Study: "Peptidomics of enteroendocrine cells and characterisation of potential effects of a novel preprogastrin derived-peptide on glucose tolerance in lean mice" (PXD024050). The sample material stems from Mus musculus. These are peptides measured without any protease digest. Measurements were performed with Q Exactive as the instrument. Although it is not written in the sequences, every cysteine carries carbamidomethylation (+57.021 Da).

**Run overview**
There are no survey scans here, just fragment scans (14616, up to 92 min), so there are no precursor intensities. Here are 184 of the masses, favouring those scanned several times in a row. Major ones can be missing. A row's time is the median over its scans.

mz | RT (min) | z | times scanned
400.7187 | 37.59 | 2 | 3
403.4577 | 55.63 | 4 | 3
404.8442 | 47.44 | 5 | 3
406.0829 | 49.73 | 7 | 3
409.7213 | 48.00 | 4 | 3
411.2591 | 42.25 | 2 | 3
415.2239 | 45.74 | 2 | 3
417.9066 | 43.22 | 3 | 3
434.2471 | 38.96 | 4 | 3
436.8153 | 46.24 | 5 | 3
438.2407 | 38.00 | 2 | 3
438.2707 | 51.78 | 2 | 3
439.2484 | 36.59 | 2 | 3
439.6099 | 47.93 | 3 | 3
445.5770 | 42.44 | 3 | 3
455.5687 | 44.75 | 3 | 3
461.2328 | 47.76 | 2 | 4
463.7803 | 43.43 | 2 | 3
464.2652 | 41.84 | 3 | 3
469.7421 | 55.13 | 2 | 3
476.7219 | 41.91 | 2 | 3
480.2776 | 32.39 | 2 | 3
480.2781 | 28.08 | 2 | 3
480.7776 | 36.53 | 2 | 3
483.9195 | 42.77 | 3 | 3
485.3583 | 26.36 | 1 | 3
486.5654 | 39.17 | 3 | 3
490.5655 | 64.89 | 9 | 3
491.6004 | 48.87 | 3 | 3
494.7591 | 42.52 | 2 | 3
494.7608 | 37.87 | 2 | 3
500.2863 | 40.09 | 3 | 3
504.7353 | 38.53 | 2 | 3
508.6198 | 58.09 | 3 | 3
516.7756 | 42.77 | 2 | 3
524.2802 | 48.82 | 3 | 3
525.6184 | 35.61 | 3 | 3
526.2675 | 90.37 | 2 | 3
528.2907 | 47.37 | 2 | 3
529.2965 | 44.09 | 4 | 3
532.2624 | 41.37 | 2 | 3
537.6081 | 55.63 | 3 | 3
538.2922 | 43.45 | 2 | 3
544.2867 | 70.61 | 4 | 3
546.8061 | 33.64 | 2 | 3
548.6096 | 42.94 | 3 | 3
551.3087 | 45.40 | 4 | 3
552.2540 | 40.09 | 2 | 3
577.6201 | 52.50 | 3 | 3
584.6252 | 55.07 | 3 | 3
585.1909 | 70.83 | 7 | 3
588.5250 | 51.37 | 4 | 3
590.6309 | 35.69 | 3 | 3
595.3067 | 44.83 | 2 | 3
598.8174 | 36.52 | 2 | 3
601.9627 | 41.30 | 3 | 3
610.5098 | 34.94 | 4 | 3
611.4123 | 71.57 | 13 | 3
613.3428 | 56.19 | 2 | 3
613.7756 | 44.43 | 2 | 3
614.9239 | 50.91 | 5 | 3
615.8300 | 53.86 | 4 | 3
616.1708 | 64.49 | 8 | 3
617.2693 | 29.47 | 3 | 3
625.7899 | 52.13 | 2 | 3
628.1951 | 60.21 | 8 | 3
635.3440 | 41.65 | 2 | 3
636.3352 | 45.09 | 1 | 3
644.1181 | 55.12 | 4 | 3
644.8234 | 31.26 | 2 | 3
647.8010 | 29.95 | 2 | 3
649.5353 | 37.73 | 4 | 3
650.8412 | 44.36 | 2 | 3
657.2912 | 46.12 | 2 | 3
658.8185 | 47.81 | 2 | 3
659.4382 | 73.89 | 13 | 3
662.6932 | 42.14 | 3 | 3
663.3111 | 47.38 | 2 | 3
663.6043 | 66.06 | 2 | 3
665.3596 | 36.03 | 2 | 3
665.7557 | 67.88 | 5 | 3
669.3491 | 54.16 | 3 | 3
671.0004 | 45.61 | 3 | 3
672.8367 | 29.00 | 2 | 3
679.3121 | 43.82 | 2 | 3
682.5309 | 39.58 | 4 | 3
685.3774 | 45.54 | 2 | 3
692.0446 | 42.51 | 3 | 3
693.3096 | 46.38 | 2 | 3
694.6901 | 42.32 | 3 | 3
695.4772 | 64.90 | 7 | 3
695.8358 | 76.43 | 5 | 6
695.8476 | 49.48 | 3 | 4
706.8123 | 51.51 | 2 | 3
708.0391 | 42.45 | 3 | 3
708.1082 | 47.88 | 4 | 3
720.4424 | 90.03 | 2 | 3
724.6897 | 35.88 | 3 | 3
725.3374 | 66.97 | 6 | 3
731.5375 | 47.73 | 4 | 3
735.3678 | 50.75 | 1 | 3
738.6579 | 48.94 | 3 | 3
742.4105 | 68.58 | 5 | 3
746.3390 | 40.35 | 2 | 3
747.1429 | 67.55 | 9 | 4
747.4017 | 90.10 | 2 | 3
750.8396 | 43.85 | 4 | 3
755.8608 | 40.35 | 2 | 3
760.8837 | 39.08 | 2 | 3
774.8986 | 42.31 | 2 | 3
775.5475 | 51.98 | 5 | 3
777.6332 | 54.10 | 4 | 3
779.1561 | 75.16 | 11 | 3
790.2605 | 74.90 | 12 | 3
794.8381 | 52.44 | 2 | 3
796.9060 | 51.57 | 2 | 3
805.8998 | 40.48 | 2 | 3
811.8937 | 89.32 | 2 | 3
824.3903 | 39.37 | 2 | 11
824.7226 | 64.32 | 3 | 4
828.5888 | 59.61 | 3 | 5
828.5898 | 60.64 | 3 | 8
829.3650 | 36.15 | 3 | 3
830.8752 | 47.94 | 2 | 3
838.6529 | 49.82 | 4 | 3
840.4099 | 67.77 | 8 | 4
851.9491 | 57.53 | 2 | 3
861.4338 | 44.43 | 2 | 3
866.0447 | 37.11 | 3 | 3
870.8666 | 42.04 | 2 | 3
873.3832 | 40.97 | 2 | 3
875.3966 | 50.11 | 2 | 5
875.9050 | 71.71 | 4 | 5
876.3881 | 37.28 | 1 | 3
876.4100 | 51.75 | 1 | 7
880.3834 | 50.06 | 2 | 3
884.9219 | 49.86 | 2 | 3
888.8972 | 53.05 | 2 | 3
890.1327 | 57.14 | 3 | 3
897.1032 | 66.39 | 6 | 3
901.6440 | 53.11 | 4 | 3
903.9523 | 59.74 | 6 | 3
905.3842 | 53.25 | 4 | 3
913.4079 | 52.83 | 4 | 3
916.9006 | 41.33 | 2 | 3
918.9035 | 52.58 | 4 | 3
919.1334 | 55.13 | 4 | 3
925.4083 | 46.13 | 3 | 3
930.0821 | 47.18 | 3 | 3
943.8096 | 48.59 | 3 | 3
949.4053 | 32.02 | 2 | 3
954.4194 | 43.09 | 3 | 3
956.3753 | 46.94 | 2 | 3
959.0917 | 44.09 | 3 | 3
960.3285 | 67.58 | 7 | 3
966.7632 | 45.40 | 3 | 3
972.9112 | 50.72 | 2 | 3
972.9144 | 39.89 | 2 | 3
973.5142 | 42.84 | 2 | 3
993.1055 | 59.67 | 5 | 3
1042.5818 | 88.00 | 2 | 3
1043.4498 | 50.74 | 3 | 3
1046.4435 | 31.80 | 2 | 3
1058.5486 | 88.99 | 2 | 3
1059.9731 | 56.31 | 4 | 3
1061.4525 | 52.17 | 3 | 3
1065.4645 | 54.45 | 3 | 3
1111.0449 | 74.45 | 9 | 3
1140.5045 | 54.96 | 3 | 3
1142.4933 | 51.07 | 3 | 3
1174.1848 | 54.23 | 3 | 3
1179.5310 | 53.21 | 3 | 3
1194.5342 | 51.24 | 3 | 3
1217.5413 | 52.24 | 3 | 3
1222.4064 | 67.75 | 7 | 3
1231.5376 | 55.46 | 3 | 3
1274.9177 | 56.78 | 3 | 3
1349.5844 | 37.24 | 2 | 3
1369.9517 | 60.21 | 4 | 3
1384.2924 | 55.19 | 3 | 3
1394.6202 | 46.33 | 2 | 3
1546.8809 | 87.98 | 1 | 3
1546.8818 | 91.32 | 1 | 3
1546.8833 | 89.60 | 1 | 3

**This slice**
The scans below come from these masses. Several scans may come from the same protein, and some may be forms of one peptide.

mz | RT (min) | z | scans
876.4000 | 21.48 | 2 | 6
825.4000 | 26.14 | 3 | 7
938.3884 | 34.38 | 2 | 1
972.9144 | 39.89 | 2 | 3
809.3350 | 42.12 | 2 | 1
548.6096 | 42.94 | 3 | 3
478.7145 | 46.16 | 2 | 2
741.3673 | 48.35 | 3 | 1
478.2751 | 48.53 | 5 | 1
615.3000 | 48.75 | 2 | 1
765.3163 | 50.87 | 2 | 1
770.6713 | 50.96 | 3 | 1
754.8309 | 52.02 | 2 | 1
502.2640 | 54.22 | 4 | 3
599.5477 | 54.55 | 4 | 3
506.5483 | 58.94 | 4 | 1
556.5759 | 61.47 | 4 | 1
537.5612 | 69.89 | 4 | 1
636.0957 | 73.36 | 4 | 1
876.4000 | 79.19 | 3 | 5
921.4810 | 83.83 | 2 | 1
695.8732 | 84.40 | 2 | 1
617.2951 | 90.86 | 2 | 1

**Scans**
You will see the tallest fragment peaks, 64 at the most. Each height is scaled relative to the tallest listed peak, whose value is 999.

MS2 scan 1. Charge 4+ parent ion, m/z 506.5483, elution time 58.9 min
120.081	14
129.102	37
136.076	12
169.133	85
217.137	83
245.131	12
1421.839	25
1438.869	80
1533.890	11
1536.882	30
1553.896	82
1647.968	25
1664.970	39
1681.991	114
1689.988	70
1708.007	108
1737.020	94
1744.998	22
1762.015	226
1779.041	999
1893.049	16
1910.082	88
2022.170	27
Ranking:
1. IMPKDIQLARRIRGERA (prob. 90%)
Source protein: Histone H3.3 (H3-3a, P84244) (or a close relative)
Peaks accounted for:
  1779.04 y15
  1762.02 y15-NH3
  1681.99 y14
  1910.08 y16
  217.14 a2
  1553.90 y13
  1438.87 y12
  1664.97 y14-NH3
  1536.88 y13-NH3
  1421.84 y12-NH3
  1893.05 y16-NH3
  245.13 b2

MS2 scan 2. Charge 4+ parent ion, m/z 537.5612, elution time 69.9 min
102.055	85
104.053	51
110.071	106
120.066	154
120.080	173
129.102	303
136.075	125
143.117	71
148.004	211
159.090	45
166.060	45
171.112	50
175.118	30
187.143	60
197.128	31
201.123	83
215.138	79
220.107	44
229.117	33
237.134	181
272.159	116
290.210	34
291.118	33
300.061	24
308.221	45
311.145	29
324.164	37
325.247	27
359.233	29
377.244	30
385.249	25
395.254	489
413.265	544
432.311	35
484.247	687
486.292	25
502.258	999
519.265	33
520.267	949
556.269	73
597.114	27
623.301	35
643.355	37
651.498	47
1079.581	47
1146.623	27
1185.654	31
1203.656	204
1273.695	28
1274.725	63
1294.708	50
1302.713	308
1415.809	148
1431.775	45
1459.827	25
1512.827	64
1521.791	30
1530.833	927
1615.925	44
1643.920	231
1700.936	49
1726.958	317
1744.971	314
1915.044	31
Ranking:
1. VHSKPAREQLGVLDITIGLT (prob. 99%)
Source protein: Cytochrome c oxidase subunit 8A, mitochondrial (Cox8a, Q64445)
Peaks accounted for:
  1530.83 b14
  1726.96 b16-H2O
  1744.97 b16
  1302.71 b12
  1643.92 b15
  1203.66 b11
  237.13 b2
  120.07 y1
  1415.81 b13
  272.16 y3-H2O
  110.07 immonium H
  102.06 y1-H2O
  215.14 y2-H2O
  1512.83 b14-H2O
  1274.73 a12
  1615.93 a15
  643.36 b12-NH3 2+
  324.16 b3
  1185.65 b11-H2O
  1915.04 b18
  1146.62 b10
  486.29 y5-H2O
  385.25 y4-H2O

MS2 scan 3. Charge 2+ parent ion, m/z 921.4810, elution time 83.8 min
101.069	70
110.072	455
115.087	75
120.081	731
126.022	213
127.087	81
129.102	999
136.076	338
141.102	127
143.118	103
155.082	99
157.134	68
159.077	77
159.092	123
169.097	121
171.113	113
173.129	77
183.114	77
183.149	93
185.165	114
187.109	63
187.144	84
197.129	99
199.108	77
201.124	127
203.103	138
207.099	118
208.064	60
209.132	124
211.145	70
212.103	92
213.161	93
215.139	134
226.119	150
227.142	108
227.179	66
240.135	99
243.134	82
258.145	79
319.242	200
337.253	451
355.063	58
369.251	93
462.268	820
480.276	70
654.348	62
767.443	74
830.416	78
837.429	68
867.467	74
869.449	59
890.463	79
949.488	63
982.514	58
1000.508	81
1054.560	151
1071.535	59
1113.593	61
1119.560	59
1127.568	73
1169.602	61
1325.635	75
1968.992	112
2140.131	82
Ranking:
1. KEAGLSSSTITGKEHTPV (prob. 60%)
2. KSEKGGAPSASSAPTVSLAP (prob. 10%)
3. something else (prob. 30%)
The fragments do not clearly separate these candidates.
Source protein: Calmodulin-regulated spectrin-associated protein 1 (Camsap1, A2AHC3), if the peptide is right
Peaks accounted for, taking the likeliest candidate:
  110.07 immonium H
  215.14 y2
  240.14 b2-H2O
  197.13 y2-H2O
  258.15 b2
  1169.60 y11

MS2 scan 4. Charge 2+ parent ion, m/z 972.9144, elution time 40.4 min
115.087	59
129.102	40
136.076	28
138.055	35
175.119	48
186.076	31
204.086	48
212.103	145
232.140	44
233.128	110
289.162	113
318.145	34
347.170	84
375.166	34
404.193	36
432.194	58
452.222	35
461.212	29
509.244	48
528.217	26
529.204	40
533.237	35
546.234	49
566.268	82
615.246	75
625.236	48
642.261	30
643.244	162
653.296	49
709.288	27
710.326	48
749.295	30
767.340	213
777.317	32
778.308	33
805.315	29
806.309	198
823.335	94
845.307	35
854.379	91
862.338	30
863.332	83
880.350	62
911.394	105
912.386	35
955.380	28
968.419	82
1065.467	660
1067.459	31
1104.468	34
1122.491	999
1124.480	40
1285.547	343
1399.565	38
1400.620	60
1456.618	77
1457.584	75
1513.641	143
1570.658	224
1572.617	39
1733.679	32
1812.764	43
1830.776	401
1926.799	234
Ranking:
1. GGPYGGGNYGPGGSGGSGGYGGR (prob. 99%)
Source protein: Heterogeneous nuclear ribonucleoproteins A2/B1 (Hnrnpa2b1, O88569)
Peaks accounted for:
  1122.49 y14
  1065.47 y13
  1830.78 y21
  1285.55 y15
  1570.66 y19
  767.34 y9
  806.31 b9-NH3
  643.24 b8-NH3
  212.10 b3
  1513.64 y18
  289.16 y3
  911.39 y11
  823.34 b9
  854.38 y10
  347.17 a4
  863.33 b10-NH3
  968.42 y12
  566.27 y6
  1456.62 y17
  880.35 b10
  653.30 y7
  546.23 b7
  710.33 y8
  175.12 y1
  509.24 y5
  232.14 y2
  1812.76 y21-H2O
  533.24 y13 2+
  452.22 y4
  318.15 internal-GPY
  1104.47 y14-H2O
  375.17 b4
  777.32 y19-NH3 2+
  642.26 b8-H2O
  862.34 b10-H2O
  805.32 b9-H2O
  136.08 immonium Y
  528.22 b7-H2O

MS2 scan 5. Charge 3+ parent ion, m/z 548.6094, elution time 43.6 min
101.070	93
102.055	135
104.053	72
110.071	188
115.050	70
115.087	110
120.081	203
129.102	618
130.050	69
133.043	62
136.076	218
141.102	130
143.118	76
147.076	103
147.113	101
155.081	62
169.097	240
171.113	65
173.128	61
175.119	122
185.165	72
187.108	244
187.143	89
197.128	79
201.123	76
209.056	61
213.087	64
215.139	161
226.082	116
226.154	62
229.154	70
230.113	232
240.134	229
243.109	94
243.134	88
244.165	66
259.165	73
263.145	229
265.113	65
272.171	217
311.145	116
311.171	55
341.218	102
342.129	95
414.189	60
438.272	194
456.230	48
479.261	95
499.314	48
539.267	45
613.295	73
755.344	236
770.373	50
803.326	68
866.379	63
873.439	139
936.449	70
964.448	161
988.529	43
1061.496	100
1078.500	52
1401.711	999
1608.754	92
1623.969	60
Ranking:
1. NQPCRPPPVCPPPK (prob. 90%)
Source protein: Small proline-rich protein 2A1 (Sprr2a1, Q9CQK8)
Peaks accounted for:
  1401.71 y12
  129.10 y1-H2O
  438.27 y4
  226.08 b2-NH3
  341.22 y3
  147.11 y1
  243.11 b2
  101.07 immonium Q
  244.17 y2
  171.11 y3 2+
  133.04 immonium C(cam)
  226.15 y2-H2O
  414.19 internal-PCR
  988.53 y9

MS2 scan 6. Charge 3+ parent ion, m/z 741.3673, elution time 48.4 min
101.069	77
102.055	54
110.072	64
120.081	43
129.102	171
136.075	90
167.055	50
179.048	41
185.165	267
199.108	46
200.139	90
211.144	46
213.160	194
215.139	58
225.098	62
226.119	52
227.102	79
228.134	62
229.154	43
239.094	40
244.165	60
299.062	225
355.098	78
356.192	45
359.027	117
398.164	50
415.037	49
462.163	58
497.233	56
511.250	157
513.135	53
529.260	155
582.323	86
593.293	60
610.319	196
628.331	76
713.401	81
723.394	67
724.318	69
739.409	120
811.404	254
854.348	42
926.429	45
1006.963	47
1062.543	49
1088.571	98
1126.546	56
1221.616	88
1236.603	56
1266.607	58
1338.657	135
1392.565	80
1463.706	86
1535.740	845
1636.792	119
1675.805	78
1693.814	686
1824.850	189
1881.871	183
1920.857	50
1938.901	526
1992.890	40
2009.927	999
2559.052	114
Ranking:
1. VLAGGMGTPSEEEPSRPSPAPR (prob. 90%)
Source protein: Huntingtin-interacting protein 1-related protein (Hip1r, Q9JKY5)
Peaks accounted for:
  2009.93 y20
  1535.74 y14
  1693.81 y16
  1938.90 y19
  185.17 a2
  213.16 b2
  1824.85 y17
  1881.87 y18
  1636.79 y15
  227.10 internal-EP
  1675.81 y16-H2O
  102.06 immonium E
  199.11 internal-TP
  1992.89 y20-NH3

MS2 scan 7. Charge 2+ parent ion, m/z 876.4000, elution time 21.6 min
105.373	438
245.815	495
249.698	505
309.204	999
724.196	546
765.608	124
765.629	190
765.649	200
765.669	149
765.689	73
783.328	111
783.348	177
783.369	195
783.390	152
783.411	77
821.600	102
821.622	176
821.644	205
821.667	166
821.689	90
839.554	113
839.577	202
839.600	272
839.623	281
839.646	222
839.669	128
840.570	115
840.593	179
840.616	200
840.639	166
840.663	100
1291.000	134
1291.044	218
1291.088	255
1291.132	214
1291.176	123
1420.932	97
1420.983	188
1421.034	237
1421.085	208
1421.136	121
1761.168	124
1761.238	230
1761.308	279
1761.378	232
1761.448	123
Ranking:
1. FLGDAAAHWYGGAEMR (prob. 60%)
2. something else (prob. 40%)
Source protein: Myogenesis-regulating glycosidase (Myorg, Q69ZQ1), if the peptide is right
Peaks accounted for:
  783.37 b8
  783.35 y7

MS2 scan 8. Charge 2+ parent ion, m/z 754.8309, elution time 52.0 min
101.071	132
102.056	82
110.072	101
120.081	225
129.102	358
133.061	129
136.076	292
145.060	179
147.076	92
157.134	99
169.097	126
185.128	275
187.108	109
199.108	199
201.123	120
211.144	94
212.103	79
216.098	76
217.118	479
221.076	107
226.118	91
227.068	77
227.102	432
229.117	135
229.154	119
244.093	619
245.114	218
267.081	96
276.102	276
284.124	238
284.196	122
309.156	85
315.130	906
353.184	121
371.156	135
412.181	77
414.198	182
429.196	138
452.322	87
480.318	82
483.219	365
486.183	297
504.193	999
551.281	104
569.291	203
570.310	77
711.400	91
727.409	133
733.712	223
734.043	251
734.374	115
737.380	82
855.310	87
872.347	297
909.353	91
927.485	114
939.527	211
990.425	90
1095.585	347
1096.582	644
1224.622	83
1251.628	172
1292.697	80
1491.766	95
Ranking:
1. DQAVSVSFGNPEGSD (prob. 90%)
Source protein: Alpha-defensin 26 (Defa26, Q3L180)
Peaks accounted for:
  504.19 y5
  315.13 b3
  244.09 b2
  483.22 b5-H2O
  486.18 y5-H2O
  284.12 internal-PEG
  120.08 immonium F
  414.20 b4
  371.16 internal-PEGS
  101.07 immonium Q
  221.08 y2
  909.35 y9
  102.06 immonium E
  227.07 b2-NH3
  216.10 a2

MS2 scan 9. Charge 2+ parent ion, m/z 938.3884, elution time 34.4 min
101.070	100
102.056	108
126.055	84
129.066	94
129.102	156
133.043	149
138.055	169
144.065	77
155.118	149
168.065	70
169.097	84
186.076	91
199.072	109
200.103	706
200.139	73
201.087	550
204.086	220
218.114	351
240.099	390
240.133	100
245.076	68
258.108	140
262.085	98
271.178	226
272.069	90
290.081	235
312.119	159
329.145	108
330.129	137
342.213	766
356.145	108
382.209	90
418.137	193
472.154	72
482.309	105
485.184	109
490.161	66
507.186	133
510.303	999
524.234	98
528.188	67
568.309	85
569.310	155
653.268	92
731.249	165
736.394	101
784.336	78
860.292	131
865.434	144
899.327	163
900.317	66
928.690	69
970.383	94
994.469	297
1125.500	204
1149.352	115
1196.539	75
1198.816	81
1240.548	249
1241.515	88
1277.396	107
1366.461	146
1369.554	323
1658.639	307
Ranking:
1. KAAAPAPEEEMDECEQA (prob. 99%)
Source protein: Elongation factor 1-gamma (Eef1g, Q9D8N0)
Peaks accounted for:
  510.30 b6
  342.21 b4
  200.10 y2-H2O
  201.09 y2-NH3
  240.10 internal-EQ-H2O
  218.11 y2
  1658.64 b15
  994.47 b10
  1240.55 b12
  290.08 internal-EC
  271.18 b3
  418.14 internal-CEQ
  731.25 internal-PEEEMD
  133.04 immonium C(cam)
  1366.46 y11
  865.43 b9
  258.11 internal-EQ
  330.13 y3-NH3
  507.19 y4
  485.18 internal-PEEE
  356.15 internal-PEE
  329.15 y3-H2O
  102.06 immonium E
  482.31 a6
  736.39 b8
  101.07 immonium Q
  240.13 internal-AAP
  262.09 internal-EC-CO
  524.23 internal-PAPEE
  272.07 internal-EC-H2O
  169.10 internal-AP
  200.14 b2
  245.08 internal-DE
  490.16 y4-NH3

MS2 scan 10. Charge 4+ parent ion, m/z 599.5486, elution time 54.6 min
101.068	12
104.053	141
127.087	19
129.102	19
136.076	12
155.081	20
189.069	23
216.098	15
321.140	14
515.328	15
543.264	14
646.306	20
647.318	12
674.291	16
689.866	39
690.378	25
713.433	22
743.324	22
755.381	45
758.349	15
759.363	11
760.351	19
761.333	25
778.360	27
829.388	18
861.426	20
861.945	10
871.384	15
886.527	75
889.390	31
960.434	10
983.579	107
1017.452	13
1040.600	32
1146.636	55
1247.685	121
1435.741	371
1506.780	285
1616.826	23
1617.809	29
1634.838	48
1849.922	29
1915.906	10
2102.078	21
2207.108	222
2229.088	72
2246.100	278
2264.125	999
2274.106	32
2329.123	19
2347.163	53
Ranking:
1. MGSNRGASQAGMTGYGRPRQIIS (prob. 99%)
Source protein: Transgelin (Tagln, P37804)
Peaks accounted for:
  2264.13 y22
  1435.74 y13
  1506.78 y14
  2246.10 y22-H2O
  2207.11 y21
  104.05 immonium M
  1247.69 y11
  1146.64 y10
  1634.84 y15
  755.38 y22 3+
  689.87 y12 2+
  889.39 b9
  1849.92 y18
  1617.81 y15-NH3
  761.33 b8
  189.07 b2
  1616.83 y15-H2O
  713.43 y6
  743.32 b8-H2O
  2102.08 y20-H2O
  871.38 b9-H2O
  216.10 internal-SQ
  1017.45 b11
  136.08 immonium Y
  960.43 b10

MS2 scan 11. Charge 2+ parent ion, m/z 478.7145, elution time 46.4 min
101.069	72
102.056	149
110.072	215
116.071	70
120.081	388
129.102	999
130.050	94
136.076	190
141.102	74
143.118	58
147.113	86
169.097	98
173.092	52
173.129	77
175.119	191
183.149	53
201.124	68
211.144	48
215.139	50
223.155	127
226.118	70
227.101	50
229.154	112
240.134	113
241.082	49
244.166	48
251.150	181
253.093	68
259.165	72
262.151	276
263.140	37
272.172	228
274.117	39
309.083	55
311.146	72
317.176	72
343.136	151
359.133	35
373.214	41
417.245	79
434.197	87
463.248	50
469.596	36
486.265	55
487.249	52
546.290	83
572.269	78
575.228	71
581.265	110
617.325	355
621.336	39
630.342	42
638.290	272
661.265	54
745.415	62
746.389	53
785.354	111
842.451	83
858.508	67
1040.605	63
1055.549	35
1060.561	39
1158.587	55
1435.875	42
Ranking:
1. GNFGFGDSR (prob. 98%)
Source protein: Heterogeneous nuclear ribonucleoproteins A2/B1 (Hnrnpa2b1, O88569)
Peaks accounted for:
  120.08 immonium F
  262.15 y2
  638.29 y6
  175.12 y1
  785.35 y7
  581.27 y5
  434.20 y4
  359.13 b4-NH3

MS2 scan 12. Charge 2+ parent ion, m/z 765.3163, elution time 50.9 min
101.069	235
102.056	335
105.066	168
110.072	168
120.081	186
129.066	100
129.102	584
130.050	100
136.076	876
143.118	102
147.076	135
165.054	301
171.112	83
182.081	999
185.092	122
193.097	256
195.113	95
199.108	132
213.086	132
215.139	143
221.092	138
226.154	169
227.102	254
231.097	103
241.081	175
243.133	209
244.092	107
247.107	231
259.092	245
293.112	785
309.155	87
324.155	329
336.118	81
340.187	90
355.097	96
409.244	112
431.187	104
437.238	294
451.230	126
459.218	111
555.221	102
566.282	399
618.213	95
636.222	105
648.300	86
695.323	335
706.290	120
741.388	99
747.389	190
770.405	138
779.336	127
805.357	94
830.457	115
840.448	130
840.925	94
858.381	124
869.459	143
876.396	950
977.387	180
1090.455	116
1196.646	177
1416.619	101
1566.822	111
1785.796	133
Ranking:
1. GYGDSSSPPEIEEY (prob. 90%)
Source protein: Bifunctional epoxide hydrolase 2 (Ephx2, P34914)
Peaks accounted for:
  182.08 y1
  876.40 y7
  136.08 immonium Y
  293.11 y2-H2O
  566.28 internal-PPEIE
  102.06 immonium E
  695.32 internal-PPEIEE
  324.16 internal-PPE
  437.24 internal-PPEI
  193.10 a2
  977.39 b10
  221.09 b2
  779.34 y6
  858.38 y7-H2O
  1090.46 b11
  636.22 b7-H2O
  340.19 internal-PEI
  336.12 internal-YGD

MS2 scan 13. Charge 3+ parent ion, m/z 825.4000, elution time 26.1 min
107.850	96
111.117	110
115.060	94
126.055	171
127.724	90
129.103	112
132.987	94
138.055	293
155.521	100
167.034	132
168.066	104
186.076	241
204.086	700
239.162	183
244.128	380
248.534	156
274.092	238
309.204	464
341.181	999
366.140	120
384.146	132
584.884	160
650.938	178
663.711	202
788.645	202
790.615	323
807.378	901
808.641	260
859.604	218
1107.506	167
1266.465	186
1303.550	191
Ranking: not identified

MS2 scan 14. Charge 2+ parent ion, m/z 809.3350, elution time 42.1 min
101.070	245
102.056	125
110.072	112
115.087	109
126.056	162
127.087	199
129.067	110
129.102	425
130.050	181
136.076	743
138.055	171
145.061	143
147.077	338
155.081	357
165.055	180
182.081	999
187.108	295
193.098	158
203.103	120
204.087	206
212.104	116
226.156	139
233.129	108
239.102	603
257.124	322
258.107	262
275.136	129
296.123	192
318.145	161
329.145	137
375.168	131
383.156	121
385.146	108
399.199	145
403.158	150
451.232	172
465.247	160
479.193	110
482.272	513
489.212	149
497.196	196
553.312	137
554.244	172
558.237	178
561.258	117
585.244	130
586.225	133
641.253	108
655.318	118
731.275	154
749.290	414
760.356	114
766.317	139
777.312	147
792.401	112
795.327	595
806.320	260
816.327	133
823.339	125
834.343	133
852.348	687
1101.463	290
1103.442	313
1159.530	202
Compared with scan 4, the neutral mass is about 327.16 Da lighter. Shifted by that mass: that scan's y5 to 182.08 (y1 here), y6 to 239.10 (y2 here), y12 to 641.25 (y8 here), y14 to 795.33 (y10 here).
Ranking:
1. GPYGGGNYGPGGSGGSGGY (prob. 99%)
Source protein: Heterogeneous nuclear ribonucleoproteins A2/B1 (Hnrnpa2b1, O88569)
Peaks accounted for:
  182.08 y1
  136.08 immonium Y
  852.35 y11
  239.10 y2
  795.33 y10
  749.29 b8-NH3
  155.08 b2
  1103.44 b13-H2O
  127.09 a2
  497.20 y6
  296.12 y3
  318.15 b3
  489.21 b6
  777.31 y10-H2O
  145.06 internal-GS
  766.32 b8
  586.23 b7-NH3
  834.34 y11-H2O
  375.17 b4
  585.24 b7-H2O
  823.34 b9
  383.16 y4
  212.10 internal-GPG
  479.19 y6-H2O
  641.25 y8

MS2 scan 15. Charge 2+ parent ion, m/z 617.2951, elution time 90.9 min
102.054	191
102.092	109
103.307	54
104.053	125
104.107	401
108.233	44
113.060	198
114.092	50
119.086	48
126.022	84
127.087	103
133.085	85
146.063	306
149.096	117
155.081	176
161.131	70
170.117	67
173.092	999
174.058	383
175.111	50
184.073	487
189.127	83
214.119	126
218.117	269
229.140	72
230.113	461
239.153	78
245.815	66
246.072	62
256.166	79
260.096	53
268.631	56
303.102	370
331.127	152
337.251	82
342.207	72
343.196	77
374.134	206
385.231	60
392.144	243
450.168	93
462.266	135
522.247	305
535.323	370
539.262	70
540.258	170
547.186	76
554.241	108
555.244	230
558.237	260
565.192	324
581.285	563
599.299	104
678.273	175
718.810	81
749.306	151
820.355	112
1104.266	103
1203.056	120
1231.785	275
Ranking:
1. [+42.0106]-MEFDLAAALGPG (prob. 99%)
Source protein: RIKEN cDNA 2200002D01 gene (2200002D01Rik, Q9D809)
Peaks accounted for:
  173.09 y2
  230.11 y3
  174.06 b1
  303.10 b2
  565.19 b4
  146.06 a1
  392.14 internal-EFD
  374.13 internal-EFD-H2O
  102.05 immonium E
  155.08 y2-H2O
  678.27 b5
  749.31 b6
  214.12 internal-AAA
  104.05 immonium M
  820.36 b7
  450.17 b3
  256.17 internal-LAA
  343.20 y4
  547.19 b4-H2O

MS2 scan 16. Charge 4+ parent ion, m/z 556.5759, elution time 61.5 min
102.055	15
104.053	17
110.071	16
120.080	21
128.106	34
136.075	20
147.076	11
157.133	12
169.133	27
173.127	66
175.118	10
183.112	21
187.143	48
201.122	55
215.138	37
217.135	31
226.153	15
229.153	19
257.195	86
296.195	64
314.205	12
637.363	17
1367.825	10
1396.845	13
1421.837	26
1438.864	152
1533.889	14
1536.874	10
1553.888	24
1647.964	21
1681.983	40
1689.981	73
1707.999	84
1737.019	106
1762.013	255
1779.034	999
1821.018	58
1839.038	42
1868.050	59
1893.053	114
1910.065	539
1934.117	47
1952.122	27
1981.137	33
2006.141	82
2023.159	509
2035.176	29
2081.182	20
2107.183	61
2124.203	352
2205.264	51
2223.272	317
Compared with scan 1, this peptide measures about 200.11 Da heavier. The peaks in common include that scan's y12, y13, y14, y15 and y16.
Ranking:
1. VTIMPKDIQLARRIRGERA (prob. 90%)
Source protein: Histone H3.3 (H3-3a, P84244) (or a close relative)
Peaks accounted for:
  1779.03 y15
  1910.07 y16
  2023.16 y17
  2124.20 y18
  2223.27 prec
  1762.01 y15-NH3
  1438.86 y12
  1893.05 y16-NH3
  2006.14 y17-NH3
  173.13 a2
  296.20 b3-H2O
  2107.18 y18-NH3
  201.12 b2
  187.14 internal-TI-CO
  1681.98 y14
  215.14 internal-TI
  1421.84 y12-NH3
  1553.89 y13
  183.11 b2-H2O
  104.05 immonium M
  637.36 y16 3+
  226.15 internal-PK
  102.06 immonium E
  314.21 b3
  1536.87 y13-NH3

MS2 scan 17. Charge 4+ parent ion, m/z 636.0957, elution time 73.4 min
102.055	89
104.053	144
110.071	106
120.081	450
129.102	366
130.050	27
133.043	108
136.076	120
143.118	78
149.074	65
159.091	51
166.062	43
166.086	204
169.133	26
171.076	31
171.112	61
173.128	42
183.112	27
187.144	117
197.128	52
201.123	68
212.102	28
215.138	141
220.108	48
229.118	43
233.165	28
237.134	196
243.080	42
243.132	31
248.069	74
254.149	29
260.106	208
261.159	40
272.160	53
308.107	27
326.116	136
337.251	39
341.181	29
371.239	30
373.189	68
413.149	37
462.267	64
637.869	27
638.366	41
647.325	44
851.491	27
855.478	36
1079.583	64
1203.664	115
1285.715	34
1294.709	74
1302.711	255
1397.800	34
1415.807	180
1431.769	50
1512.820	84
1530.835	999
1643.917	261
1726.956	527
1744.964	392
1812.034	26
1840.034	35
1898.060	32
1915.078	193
Relative to scan 2, this peptide measures about 394.14 Da heavier. The peaks in common include scan 2's b2, b11, b13, b14, b15, b16 and b18.
Ranking:
1. VHSKPAREQLGVLDITIGLTSCF (prob. 99%)
Source protein: Cytochrome c oxidase subunit 8A, mitochondrial (Cox8a, Q64445)
Peaks accounted for:
  1530.84 b14
  1726.96 b16-H2O
  120.08 immonium F
  1744.96 b16
  1643.92 b15
  166.09 y1
  237.13 b2
  1915.08 b18
  1415.81 b13
  215.14 internal-IT
  326.12 y2
  187.14 internal-IT-CO
  1203.66 b11
  133.04 immonium C(cam)
  110.07 immonium H
  102.06 immonium E
  1512.82 b14-H2O
  143.12 internal-LG-CO
  248.07 internal-SC
  201.12 internal-LD-CO
  171.11 internal-LG
  272.16 internal-TIG
  197.13 internal-IT-H2O
  229.12 internal-LD
  413.15 y3
  1840.03 b17-H2O
  1397.80 b13-H2O
  1898.06 b18-NH3
  254.15 internal-TIG-H2O
  308.11 y2-H2O

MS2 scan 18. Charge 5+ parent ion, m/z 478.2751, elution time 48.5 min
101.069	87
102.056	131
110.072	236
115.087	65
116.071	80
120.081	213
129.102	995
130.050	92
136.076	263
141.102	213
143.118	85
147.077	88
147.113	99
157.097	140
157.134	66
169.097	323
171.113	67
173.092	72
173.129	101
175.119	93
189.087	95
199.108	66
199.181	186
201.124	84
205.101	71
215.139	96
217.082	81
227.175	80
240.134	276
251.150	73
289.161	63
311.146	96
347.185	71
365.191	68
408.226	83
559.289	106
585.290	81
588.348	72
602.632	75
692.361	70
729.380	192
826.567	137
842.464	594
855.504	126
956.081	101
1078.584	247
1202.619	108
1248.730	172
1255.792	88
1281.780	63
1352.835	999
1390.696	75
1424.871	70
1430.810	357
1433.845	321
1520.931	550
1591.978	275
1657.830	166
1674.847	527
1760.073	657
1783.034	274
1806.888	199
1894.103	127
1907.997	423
Ranking:
1. SETAPAAPAAPAPAEKTPVKKKAR (prob. 90%)
Source protein: Histone H1.4 (H1-4, P43274)
Peaks accounted for:
  1352.84 y12
  1760.07 y17
  1520.93 y14
  240.13 internal-APA
  1591.98 y15
  826.57 y7
  102.06 immonium E
  189.09 a2
  175.12 y1
  1255.79 y11
  408.23 internal-PAAPA
  217.08 b2

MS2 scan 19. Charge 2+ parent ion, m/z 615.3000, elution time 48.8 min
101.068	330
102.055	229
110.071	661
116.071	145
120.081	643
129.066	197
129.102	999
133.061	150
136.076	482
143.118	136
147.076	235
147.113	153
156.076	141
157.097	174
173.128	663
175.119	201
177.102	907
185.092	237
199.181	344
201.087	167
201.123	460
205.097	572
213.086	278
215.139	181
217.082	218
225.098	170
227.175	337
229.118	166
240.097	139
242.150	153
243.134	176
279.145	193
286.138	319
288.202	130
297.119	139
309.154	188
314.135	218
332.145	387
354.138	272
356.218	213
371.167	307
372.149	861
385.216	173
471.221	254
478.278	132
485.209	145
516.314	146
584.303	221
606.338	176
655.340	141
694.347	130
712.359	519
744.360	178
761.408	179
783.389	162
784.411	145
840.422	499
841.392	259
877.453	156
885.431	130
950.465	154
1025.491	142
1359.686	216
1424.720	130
Ranking:
1. GFGQGAGALVHSE (prob. 99%)
Source protein: Cysteine and glycine-rich protein 1 (Csrp1, P97315)
Peaks accounted for:
  177.10 a2
  372.15 y3
  110.07 immonium H
  120.08 immonium F
  205.10 b2
  712.36 y7
  840.42 y9
  354.14 y3-H2O
  471.22 y4
  102.06 immonium E
  584.30 y5
  217.08 y2-H2O
  783.39 y8
  950.47 y10-H2O
  242.15 internal-GAL
  1025.49 y11
  655.34 y6
  694.35 y7-H2O

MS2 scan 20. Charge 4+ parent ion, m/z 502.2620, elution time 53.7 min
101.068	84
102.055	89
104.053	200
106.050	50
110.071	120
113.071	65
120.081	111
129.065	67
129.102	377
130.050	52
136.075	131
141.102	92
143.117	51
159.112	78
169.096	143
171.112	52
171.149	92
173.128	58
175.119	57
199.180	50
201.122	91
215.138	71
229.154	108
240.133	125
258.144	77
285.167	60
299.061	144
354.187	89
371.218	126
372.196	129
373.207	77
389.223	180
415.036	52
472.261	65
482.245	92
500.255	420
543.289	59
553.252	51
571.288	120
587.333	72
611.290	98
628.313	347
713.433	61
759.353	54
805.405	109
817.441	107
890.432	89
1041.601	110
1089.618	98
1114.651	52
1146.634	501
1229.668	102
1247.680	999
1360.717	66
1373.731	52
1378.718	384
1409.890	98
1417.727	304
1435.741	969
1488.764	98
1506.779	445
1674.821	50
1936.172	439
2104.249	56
Compared with scan 10, the neutral mass is about 389.15 Da lighter. Recurring here: scan 10's y6, y10, y11, y13 and y14. Moved by the same mass: that scan's b8 to 372.20 (b4 here), b9 to 500.26 (b5 here), b10 to 571.29 (b6 here), b11 to 628.31 (b7 here).
Ranking:
1. RGASQAGMTGYGRPRQIIS (prob. 99%)
Source protein: Transgelin (Tagln, P37804)
Peaks accounted for:
  1247.68 y11
  1435.74 y13
  1146.63 y10
  1506.78 y14
  500.26 b5
  1378.72 y12
  628.31 b7
  1417.73 y13-H2O
  104.05 immonium M
  136.08 immonium Y
  372.20 b4
  571.29 b6
  1229.67 y11-H2O
  611.29 b7-NH3
  1488.76 y14-H2O
  1089.62 y9
  482.25 b5-H2O
  201.12 y2-H2O
  354.19 b4-H2O
  129.07 internal-GA
  1360.72 y12-H2O
  472.26 a5
  713.43 y6
  285.17 b3
  759.35 b8
  1674.82 b16
  106.05 y1

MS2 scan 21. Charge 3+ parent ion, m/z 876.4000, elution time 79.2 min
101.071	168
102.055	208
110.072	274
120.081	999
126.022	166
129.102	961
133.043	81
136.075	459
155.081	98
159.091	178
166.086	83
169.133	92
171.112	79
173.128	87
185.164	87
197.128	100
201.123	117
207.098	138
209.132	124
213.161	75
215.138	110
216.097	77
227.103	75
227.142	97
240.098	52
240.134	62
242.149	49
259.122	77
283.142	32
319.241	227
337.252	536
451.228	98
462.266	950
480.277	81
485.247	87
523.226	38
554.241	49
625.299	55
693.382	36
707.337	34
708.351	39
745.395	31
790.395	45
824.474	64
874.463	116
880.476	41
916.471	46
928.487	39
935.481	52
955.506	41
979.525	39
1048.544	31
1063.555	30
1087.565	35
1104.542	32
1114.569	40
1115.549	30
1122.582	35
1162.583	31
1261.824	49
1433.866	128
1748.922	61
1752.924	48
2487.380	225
Ranking: unidentified

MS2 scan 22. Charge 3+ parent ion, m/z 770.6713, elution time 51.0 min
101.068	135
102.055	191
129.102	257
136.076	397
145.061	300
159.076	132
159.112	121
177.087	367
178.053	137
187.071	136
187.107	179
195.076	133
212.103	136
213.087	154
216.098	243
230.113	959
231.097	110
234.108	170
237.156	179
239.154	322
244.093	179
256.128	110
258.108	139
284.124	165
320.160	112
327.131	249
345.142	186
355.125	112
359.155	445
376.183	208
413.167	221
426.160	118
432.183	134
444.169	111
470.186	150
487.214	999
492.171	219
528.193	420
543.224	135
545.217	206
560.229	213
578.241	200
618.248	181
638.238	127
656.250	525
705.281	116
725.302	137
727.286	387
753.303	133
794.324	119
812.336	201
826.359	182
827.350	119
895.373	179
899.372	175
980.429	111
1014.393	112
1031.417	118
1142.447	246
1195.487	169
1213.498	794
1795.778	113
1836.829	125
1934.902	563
Ranking:
1. TQEQPGEEDQAVSVSFGGTEGSA (prob. 99%)
Source protein: Defensin, alpha, 42 (Defa42, D3YX03)
Peaks accounted for:
  487.21 b4
  230.11 b2
  1213.50 b11
  656.25 internal-PGEEDQ
  359.16 b3
  528.19 internal-PGEED
  177.09 y2
  145.06 internal-GS
  1142.45 b10
  216.10 y3-H2O
  413.17 internal-PGEE
  560.23 y7-H2O
  812.34 y9
  578.24 y7
  102.06 immonium E
  345.14 y4-H2O
  244.09 internal-DQ
  187.11 internal-VS
  899.37 b8
  234.11 y3
  1195.49 b11-H2O
  284.12 internal-PGE
  213.09 b2-NH3
  470.19 b4-NH3
  258.11 internal-QE
  725.30 y8
  187.07 internal-GE
  212.10 b2-H2O
  753.30 b7-NH3
  159.08 y2-H2O
  159.11 internal-VS-CO
  794.32 y9-H2O
  1014.39 b9
  444.17 internal-EDQA
  980.43 y11-H2O
  231.10 internal-TE

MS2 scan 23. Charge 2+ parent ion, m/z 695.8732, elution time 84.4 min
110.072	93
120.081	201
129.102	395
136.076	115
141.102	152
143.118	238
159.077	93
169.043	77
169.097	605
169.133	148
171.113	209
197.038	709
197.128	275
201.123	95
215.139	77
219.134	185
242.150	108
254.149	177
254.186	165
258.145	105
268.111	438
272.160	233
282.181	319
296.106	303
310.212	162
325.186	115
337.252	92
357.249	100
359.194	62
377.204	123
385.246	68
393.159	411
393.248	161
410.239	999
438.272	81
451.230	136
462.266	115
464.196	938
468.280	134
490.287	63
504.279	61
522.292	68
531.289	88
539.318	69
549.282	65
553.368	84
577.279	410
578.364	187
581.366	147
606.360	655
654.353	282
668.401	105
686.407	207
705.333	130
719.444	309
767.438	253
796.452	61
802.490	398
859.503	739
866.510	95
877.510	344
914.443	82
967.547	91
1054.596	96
Ranking:
1. ALSSLDKEGLSALS (prob. 90%)
Source protein: Protein TANC1 (Tanc1, Q0VGY8)
Peaks accounted for:
  272.16 b3
  219.13 y2
  254.15 b3-H2O
  451.23 b9 2+
  377.20 y4
  201.12 y2-H2O
  490.29 y5
  359.19 b4

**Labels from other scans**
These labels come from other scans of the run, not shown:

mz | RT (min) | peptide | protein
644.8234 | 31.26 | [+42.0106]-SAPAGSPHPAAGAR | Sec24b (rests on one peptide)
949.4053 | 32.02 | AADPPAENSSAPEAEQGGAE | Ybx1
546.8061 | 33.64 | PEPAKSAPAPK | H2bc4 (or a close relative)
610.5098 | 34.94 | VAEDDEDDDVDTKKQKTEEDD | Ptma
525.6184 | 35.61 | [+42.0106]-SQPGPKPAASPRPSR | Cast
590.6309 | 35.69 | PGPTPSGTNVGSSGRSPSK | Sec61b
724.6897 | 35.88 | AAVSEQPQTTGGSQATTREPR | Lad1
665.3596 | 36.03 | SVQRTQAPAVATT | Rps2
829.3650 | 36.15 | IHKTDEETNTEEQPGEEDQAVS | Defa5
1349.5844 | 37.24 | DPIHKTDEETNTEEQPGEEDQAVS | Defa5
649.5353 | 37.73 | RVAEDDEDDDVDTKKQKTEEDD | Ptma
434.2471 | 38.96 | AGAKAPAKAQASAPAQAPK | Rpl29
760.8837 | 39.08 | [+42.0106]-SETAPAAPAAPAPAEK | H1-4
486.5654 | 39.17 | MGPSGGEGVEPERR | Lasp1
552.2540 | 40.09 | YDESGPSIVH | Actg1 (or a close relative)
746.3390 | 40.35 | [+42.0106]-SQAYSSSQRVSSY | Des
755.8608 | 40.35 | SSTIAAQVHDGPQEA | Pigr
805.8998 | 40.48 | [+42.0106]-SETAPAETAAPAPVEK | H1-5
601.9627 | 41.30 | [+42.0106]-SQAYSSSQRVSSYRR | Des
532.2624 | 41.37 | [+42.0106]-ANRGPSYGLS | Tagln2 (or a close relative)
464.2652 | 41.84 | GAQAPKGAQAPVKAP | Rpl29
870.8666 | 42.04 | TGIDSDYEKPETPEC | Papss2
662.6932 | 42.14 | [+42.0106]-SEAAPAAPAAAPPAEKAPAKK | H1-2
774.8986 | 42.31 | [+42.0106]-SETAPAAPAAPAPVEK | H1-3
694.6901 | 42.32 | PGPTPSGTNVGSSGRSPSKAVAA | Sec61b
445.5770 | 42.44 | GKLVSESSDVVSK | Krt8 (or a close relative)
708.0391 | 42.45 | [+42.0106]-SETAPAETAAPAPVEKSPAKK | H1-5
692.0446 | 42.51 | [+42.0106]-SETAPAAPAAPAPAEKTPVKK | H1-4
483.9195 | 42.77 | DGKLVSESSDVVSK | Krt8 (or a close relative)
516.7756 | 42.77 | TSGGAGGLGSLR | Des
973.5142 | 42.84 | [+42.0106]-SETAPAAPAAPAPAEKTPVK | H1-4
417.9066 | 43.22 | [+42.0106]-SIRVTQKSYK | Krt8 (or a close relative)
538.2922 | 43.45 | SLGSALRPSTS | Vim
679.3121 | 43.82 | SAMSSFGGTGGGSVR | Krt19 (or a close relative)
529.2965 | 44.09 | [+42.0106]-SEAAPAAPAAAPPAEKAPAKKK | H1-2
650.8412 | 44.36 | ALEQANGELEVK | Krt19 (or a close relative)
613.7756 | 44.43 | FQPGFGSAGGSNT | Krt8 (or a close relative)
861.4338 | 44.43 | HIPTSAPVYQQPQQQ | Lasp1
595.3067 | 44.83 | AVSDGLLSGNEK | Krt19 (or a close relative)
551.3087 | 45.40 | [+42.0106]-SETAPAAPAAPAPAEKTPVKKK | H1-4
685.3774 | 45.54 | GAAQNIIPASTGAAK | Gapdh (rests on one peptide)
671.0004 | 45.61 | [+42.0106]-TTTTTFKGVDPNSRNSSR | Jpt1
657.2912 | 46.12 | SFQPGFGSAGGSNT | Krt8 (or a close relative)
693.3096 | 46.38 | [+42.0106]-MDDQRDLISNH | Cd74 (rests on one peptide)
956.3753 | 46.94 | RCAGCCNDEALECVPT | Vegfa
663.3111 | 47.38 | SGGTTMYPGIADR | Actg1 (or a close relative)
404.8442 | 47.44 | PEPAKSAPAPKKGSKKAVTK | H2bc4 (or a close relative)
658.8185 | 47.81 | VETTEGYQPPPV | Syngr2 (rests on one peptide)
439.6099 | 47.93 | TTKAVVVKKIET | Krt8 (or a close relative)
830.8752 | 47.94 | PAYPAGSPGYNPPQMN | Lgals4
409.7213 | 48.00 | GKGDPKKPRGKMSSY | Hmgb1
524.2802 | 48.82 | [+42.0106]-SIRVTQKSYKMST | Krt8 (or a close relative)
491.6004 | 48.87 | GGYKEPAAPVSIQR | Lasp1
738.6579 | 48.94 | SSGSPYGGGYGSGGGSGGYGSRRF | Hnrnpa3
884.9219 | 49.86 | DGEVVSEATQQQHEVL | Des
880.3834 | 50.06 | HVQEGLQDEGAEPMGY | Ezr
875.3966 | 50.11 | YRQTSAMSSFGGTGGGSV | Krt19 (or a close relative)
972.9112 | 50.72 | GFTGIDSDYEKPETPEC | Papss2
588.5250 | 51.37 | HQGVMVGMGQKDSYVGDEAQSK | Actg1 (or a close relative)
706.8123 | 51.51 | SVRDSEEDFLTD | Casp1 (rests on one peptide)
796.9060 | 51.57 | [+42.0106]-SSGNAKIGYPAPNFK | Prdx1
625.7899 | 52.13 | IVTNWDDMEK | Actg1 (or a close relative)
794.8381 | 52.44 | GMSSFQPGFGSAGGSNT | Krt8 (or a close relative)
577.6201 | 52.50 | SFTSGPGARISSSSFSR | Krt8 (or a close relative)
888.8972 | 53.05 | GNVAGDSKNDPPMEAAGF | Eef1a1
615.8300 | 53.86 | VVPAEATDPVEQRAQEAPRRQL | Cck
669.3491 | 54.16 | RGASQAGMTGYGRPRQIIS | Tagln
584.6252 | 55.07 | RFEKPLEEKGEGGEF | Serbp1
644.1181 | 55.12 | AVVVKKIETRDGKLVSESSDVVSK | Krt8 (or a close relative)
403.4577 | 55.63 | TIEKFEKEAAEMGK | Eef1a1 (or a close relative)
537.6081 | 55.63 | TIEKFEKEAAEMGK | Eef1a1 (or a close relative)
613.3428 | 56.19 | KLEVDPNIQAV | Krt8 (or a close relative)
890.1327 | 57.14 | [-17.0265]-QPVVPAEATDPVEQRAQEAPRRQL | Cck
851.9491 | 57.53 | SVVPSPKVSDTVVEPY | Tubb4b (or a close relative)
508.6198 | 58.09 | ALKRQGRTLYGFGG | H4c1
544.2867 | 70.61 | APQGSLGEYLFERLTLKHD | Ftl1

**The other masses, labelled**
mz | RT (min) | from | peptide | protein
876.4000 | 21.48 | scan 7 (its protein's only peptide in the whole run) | FLGDAAAHWYGGAEMR (uncertain) | Myorg, if the peptide is right (rests on one peptide)
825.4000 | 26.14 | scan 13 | unlabelled | -
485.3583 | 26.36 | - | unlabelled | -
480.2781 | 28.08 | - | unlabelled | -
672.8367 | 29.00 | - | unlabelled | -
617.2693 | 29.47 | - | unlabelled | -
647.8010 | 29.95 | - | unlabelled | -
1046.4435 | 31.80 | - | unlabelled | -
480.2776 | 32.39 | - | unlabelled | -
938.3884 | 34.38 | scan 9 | KAAAPAPEEEMDECEQA | Eef1g
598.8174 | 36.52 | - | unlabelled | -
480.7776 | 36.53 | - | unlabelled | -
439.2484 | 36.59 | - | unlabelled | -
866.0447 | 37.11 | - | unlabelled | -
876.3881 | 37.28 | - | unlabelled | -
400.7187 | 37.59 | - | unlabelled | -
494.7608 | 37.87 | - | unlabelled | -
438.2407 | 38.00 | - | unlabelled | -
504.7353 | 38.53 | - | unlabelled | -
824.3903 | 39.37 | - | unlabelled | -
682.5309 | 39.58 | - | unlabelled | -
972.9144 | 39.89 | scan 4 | GGPYGGGNYGPGGSGGSGGYGGR | Hnrnpa2b1
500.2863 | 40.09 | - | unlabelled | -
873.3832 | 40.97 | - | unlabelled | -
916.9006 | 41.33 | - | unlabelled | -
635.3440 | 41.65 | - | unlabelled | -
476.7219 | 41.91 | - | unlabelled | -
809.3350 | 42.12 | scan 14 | GPYGGGNYGPGGSGGSGGY | Hnrnpa2b1
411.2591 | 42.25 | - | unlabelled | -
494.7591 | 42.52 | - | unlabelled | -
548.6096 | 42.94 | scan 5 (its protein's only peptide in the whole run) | NQPCRPPPVCPPPK | Sprr2a1 (rests on one peptide)
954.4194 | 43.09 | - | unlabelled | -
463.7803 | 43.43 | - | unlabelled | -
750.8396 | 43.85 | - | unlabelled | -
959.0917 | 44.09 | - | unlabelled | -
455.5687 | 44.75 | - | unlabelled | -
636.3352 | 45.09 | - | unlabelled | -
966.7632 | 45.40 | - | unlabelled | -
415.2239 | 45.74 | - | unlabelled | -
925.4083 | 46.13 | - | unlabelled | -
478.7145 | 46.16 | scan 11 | GNFGFGDSR | Hnrnpa2b1
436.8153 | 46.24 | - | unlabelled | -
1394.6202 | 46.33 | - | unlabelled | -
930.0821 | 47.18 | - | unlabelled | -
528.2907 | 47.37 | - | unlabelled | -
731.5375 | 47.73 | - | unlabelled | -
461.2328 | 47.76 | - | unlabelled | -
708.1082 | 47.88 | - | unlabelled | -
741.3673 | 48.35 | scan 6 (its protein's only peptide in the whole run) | VLAGGMGTPSEEEPSRPSPAPR | Hip1r (rests on one peptide)
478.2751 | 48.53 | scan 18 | SETAPAAPAAPAPAEKTPVKKKAR | H1-4
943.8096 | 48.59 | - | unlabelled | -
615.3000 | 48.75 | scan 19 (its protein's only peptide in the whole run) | GFGQGAGALVHSE | Csrp1 (rests on one peptide)
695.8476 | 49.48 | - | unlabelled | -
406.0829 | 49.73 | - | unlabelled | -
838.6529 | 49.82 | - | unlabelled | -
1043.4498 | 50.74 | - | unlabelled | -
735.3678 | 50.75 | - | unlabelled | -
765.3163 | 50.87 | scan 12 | GYGDSSSPPEIEEY | Ephx2
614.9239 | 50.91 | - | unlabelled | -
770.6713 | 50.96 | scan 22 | TQEQPGEEDQAVSVSFGGTEGSA | Defa42
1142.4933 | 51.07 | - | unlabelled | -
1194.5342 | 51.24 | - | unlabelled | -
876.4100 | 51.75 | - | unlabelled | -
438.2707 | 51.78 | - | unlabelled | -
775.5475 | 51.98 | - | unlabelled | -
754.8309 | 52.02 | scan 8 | DQAVSVSFGNPEGSD | Defa26
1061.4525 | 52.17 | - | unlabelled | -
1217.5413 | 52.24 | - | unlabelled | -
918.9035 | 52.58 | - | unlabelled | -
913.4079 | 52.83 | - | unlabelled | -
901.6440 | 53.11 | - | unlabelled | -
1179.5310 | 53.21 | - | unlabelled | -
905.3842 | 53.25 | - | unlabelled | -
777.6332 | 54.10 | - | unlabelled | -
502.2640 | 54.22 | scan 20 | RGASQAGMTGYGRPRQIIS | Tagln
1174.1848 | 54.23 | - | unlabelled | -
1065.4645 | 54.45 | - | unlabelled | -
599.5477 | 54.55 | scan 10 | MGSNRGASQAGMTGYGRPRQIIS | Tagln
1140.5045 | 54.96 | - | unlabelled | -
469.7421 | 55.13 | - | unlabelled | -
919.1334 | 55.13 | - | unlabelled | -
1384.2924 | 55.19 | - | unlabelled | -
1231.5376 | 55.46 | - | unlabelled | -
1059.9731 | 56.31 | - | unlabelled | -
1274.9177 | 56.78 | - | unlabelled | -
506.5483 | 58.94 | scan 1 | IMPKDIQLARRIRGERA | H3-3a (or a close relative)
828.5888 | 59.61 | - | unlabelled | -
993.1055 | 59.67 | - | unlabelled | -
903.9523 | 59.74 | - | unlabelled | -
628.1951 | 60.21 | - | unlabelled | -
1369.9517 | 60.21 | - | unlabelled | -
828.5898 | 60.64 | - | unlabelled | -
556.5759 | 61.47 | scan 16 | VTIMPKDIQLARRIRGERA | H3-3a (or a close relative)
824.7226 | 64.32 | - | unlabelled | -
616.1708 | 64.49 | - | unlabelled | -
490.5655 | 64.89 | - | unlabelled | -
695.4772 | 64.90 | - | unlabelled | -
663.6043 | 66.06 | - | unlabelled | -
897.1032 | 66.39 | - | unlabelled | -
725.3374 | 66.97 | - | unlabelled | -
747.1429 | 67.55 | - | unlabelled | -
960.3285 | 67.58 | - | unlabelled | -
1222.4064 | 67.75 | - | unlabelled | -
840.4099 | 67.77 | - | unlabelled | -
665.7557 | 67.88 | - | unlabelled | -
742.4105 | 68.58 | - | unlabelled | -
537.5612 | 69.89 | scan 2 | VHSKPAREQLGVLDITIGLT | Cox8a
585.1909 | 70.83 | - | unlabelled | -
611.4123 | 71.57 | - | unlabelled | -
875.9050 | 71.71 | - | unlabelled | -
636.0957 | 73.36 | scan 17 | VHSKPAREQLGVLDITIGLTSCF | Cox8a
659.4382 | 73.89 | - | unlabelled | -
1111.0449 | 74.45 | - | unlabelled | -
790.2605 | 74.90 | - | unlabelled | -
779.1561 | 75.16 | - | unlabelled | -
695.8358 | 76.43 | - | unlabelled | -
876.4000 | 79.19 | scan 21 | unlabelled | -
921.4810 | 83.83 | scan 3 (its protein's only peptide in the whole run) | KEAGLSSSTITGKEHTPV (uncertain) | Camsap1, if the peptide is right (rests on one peptide)
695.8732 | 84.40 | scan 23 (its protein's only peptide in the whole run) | ALSSLDKEGLSALS | Tanc1 (rests on one peptide)
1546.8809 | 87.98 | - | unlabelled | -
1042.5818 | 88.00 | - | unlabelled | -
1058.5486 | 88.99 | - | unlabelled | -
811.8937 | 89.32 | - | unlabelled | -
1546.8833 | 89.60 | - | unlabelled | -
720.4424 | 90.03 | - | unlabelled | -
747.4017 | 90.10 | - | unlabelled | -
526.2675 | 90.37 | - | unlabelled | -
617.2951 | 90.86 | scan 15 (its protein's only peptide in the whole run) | [+42.0106]-MEFDLAAALGPG | RIKEN cDNA 2200002D01 gene (Q9D809) (rests on one peptide)
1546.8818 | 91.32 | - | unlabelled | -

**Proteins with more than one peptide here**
- Scans 1 and 16: 2 peptides of Histone H3.3 (H3-3a, P84244). These scans cover residues 118-136 of its 136 residues. Each could also come from a close relative.
- Scans 2 and 17: 2 peptides of Cytochrome c oxidase subunit 8A, mitochondrial (Cox8a, Q64445). These scans cover residues 26-48 of its 69 residues.
- Scans 4, 11 and 14: 3 peptides of Heterogeneous nuclear ribonucleoproteins A2/B1 (Hnrnpa2b1, O88569). These scans cover residues 205-213 and 328-350 of its 353 residues.
- Scans 10 and 20: 2 peptides of Transgelin (Tagln, P37804). These scans cover residues 179-201 of its 201 residues.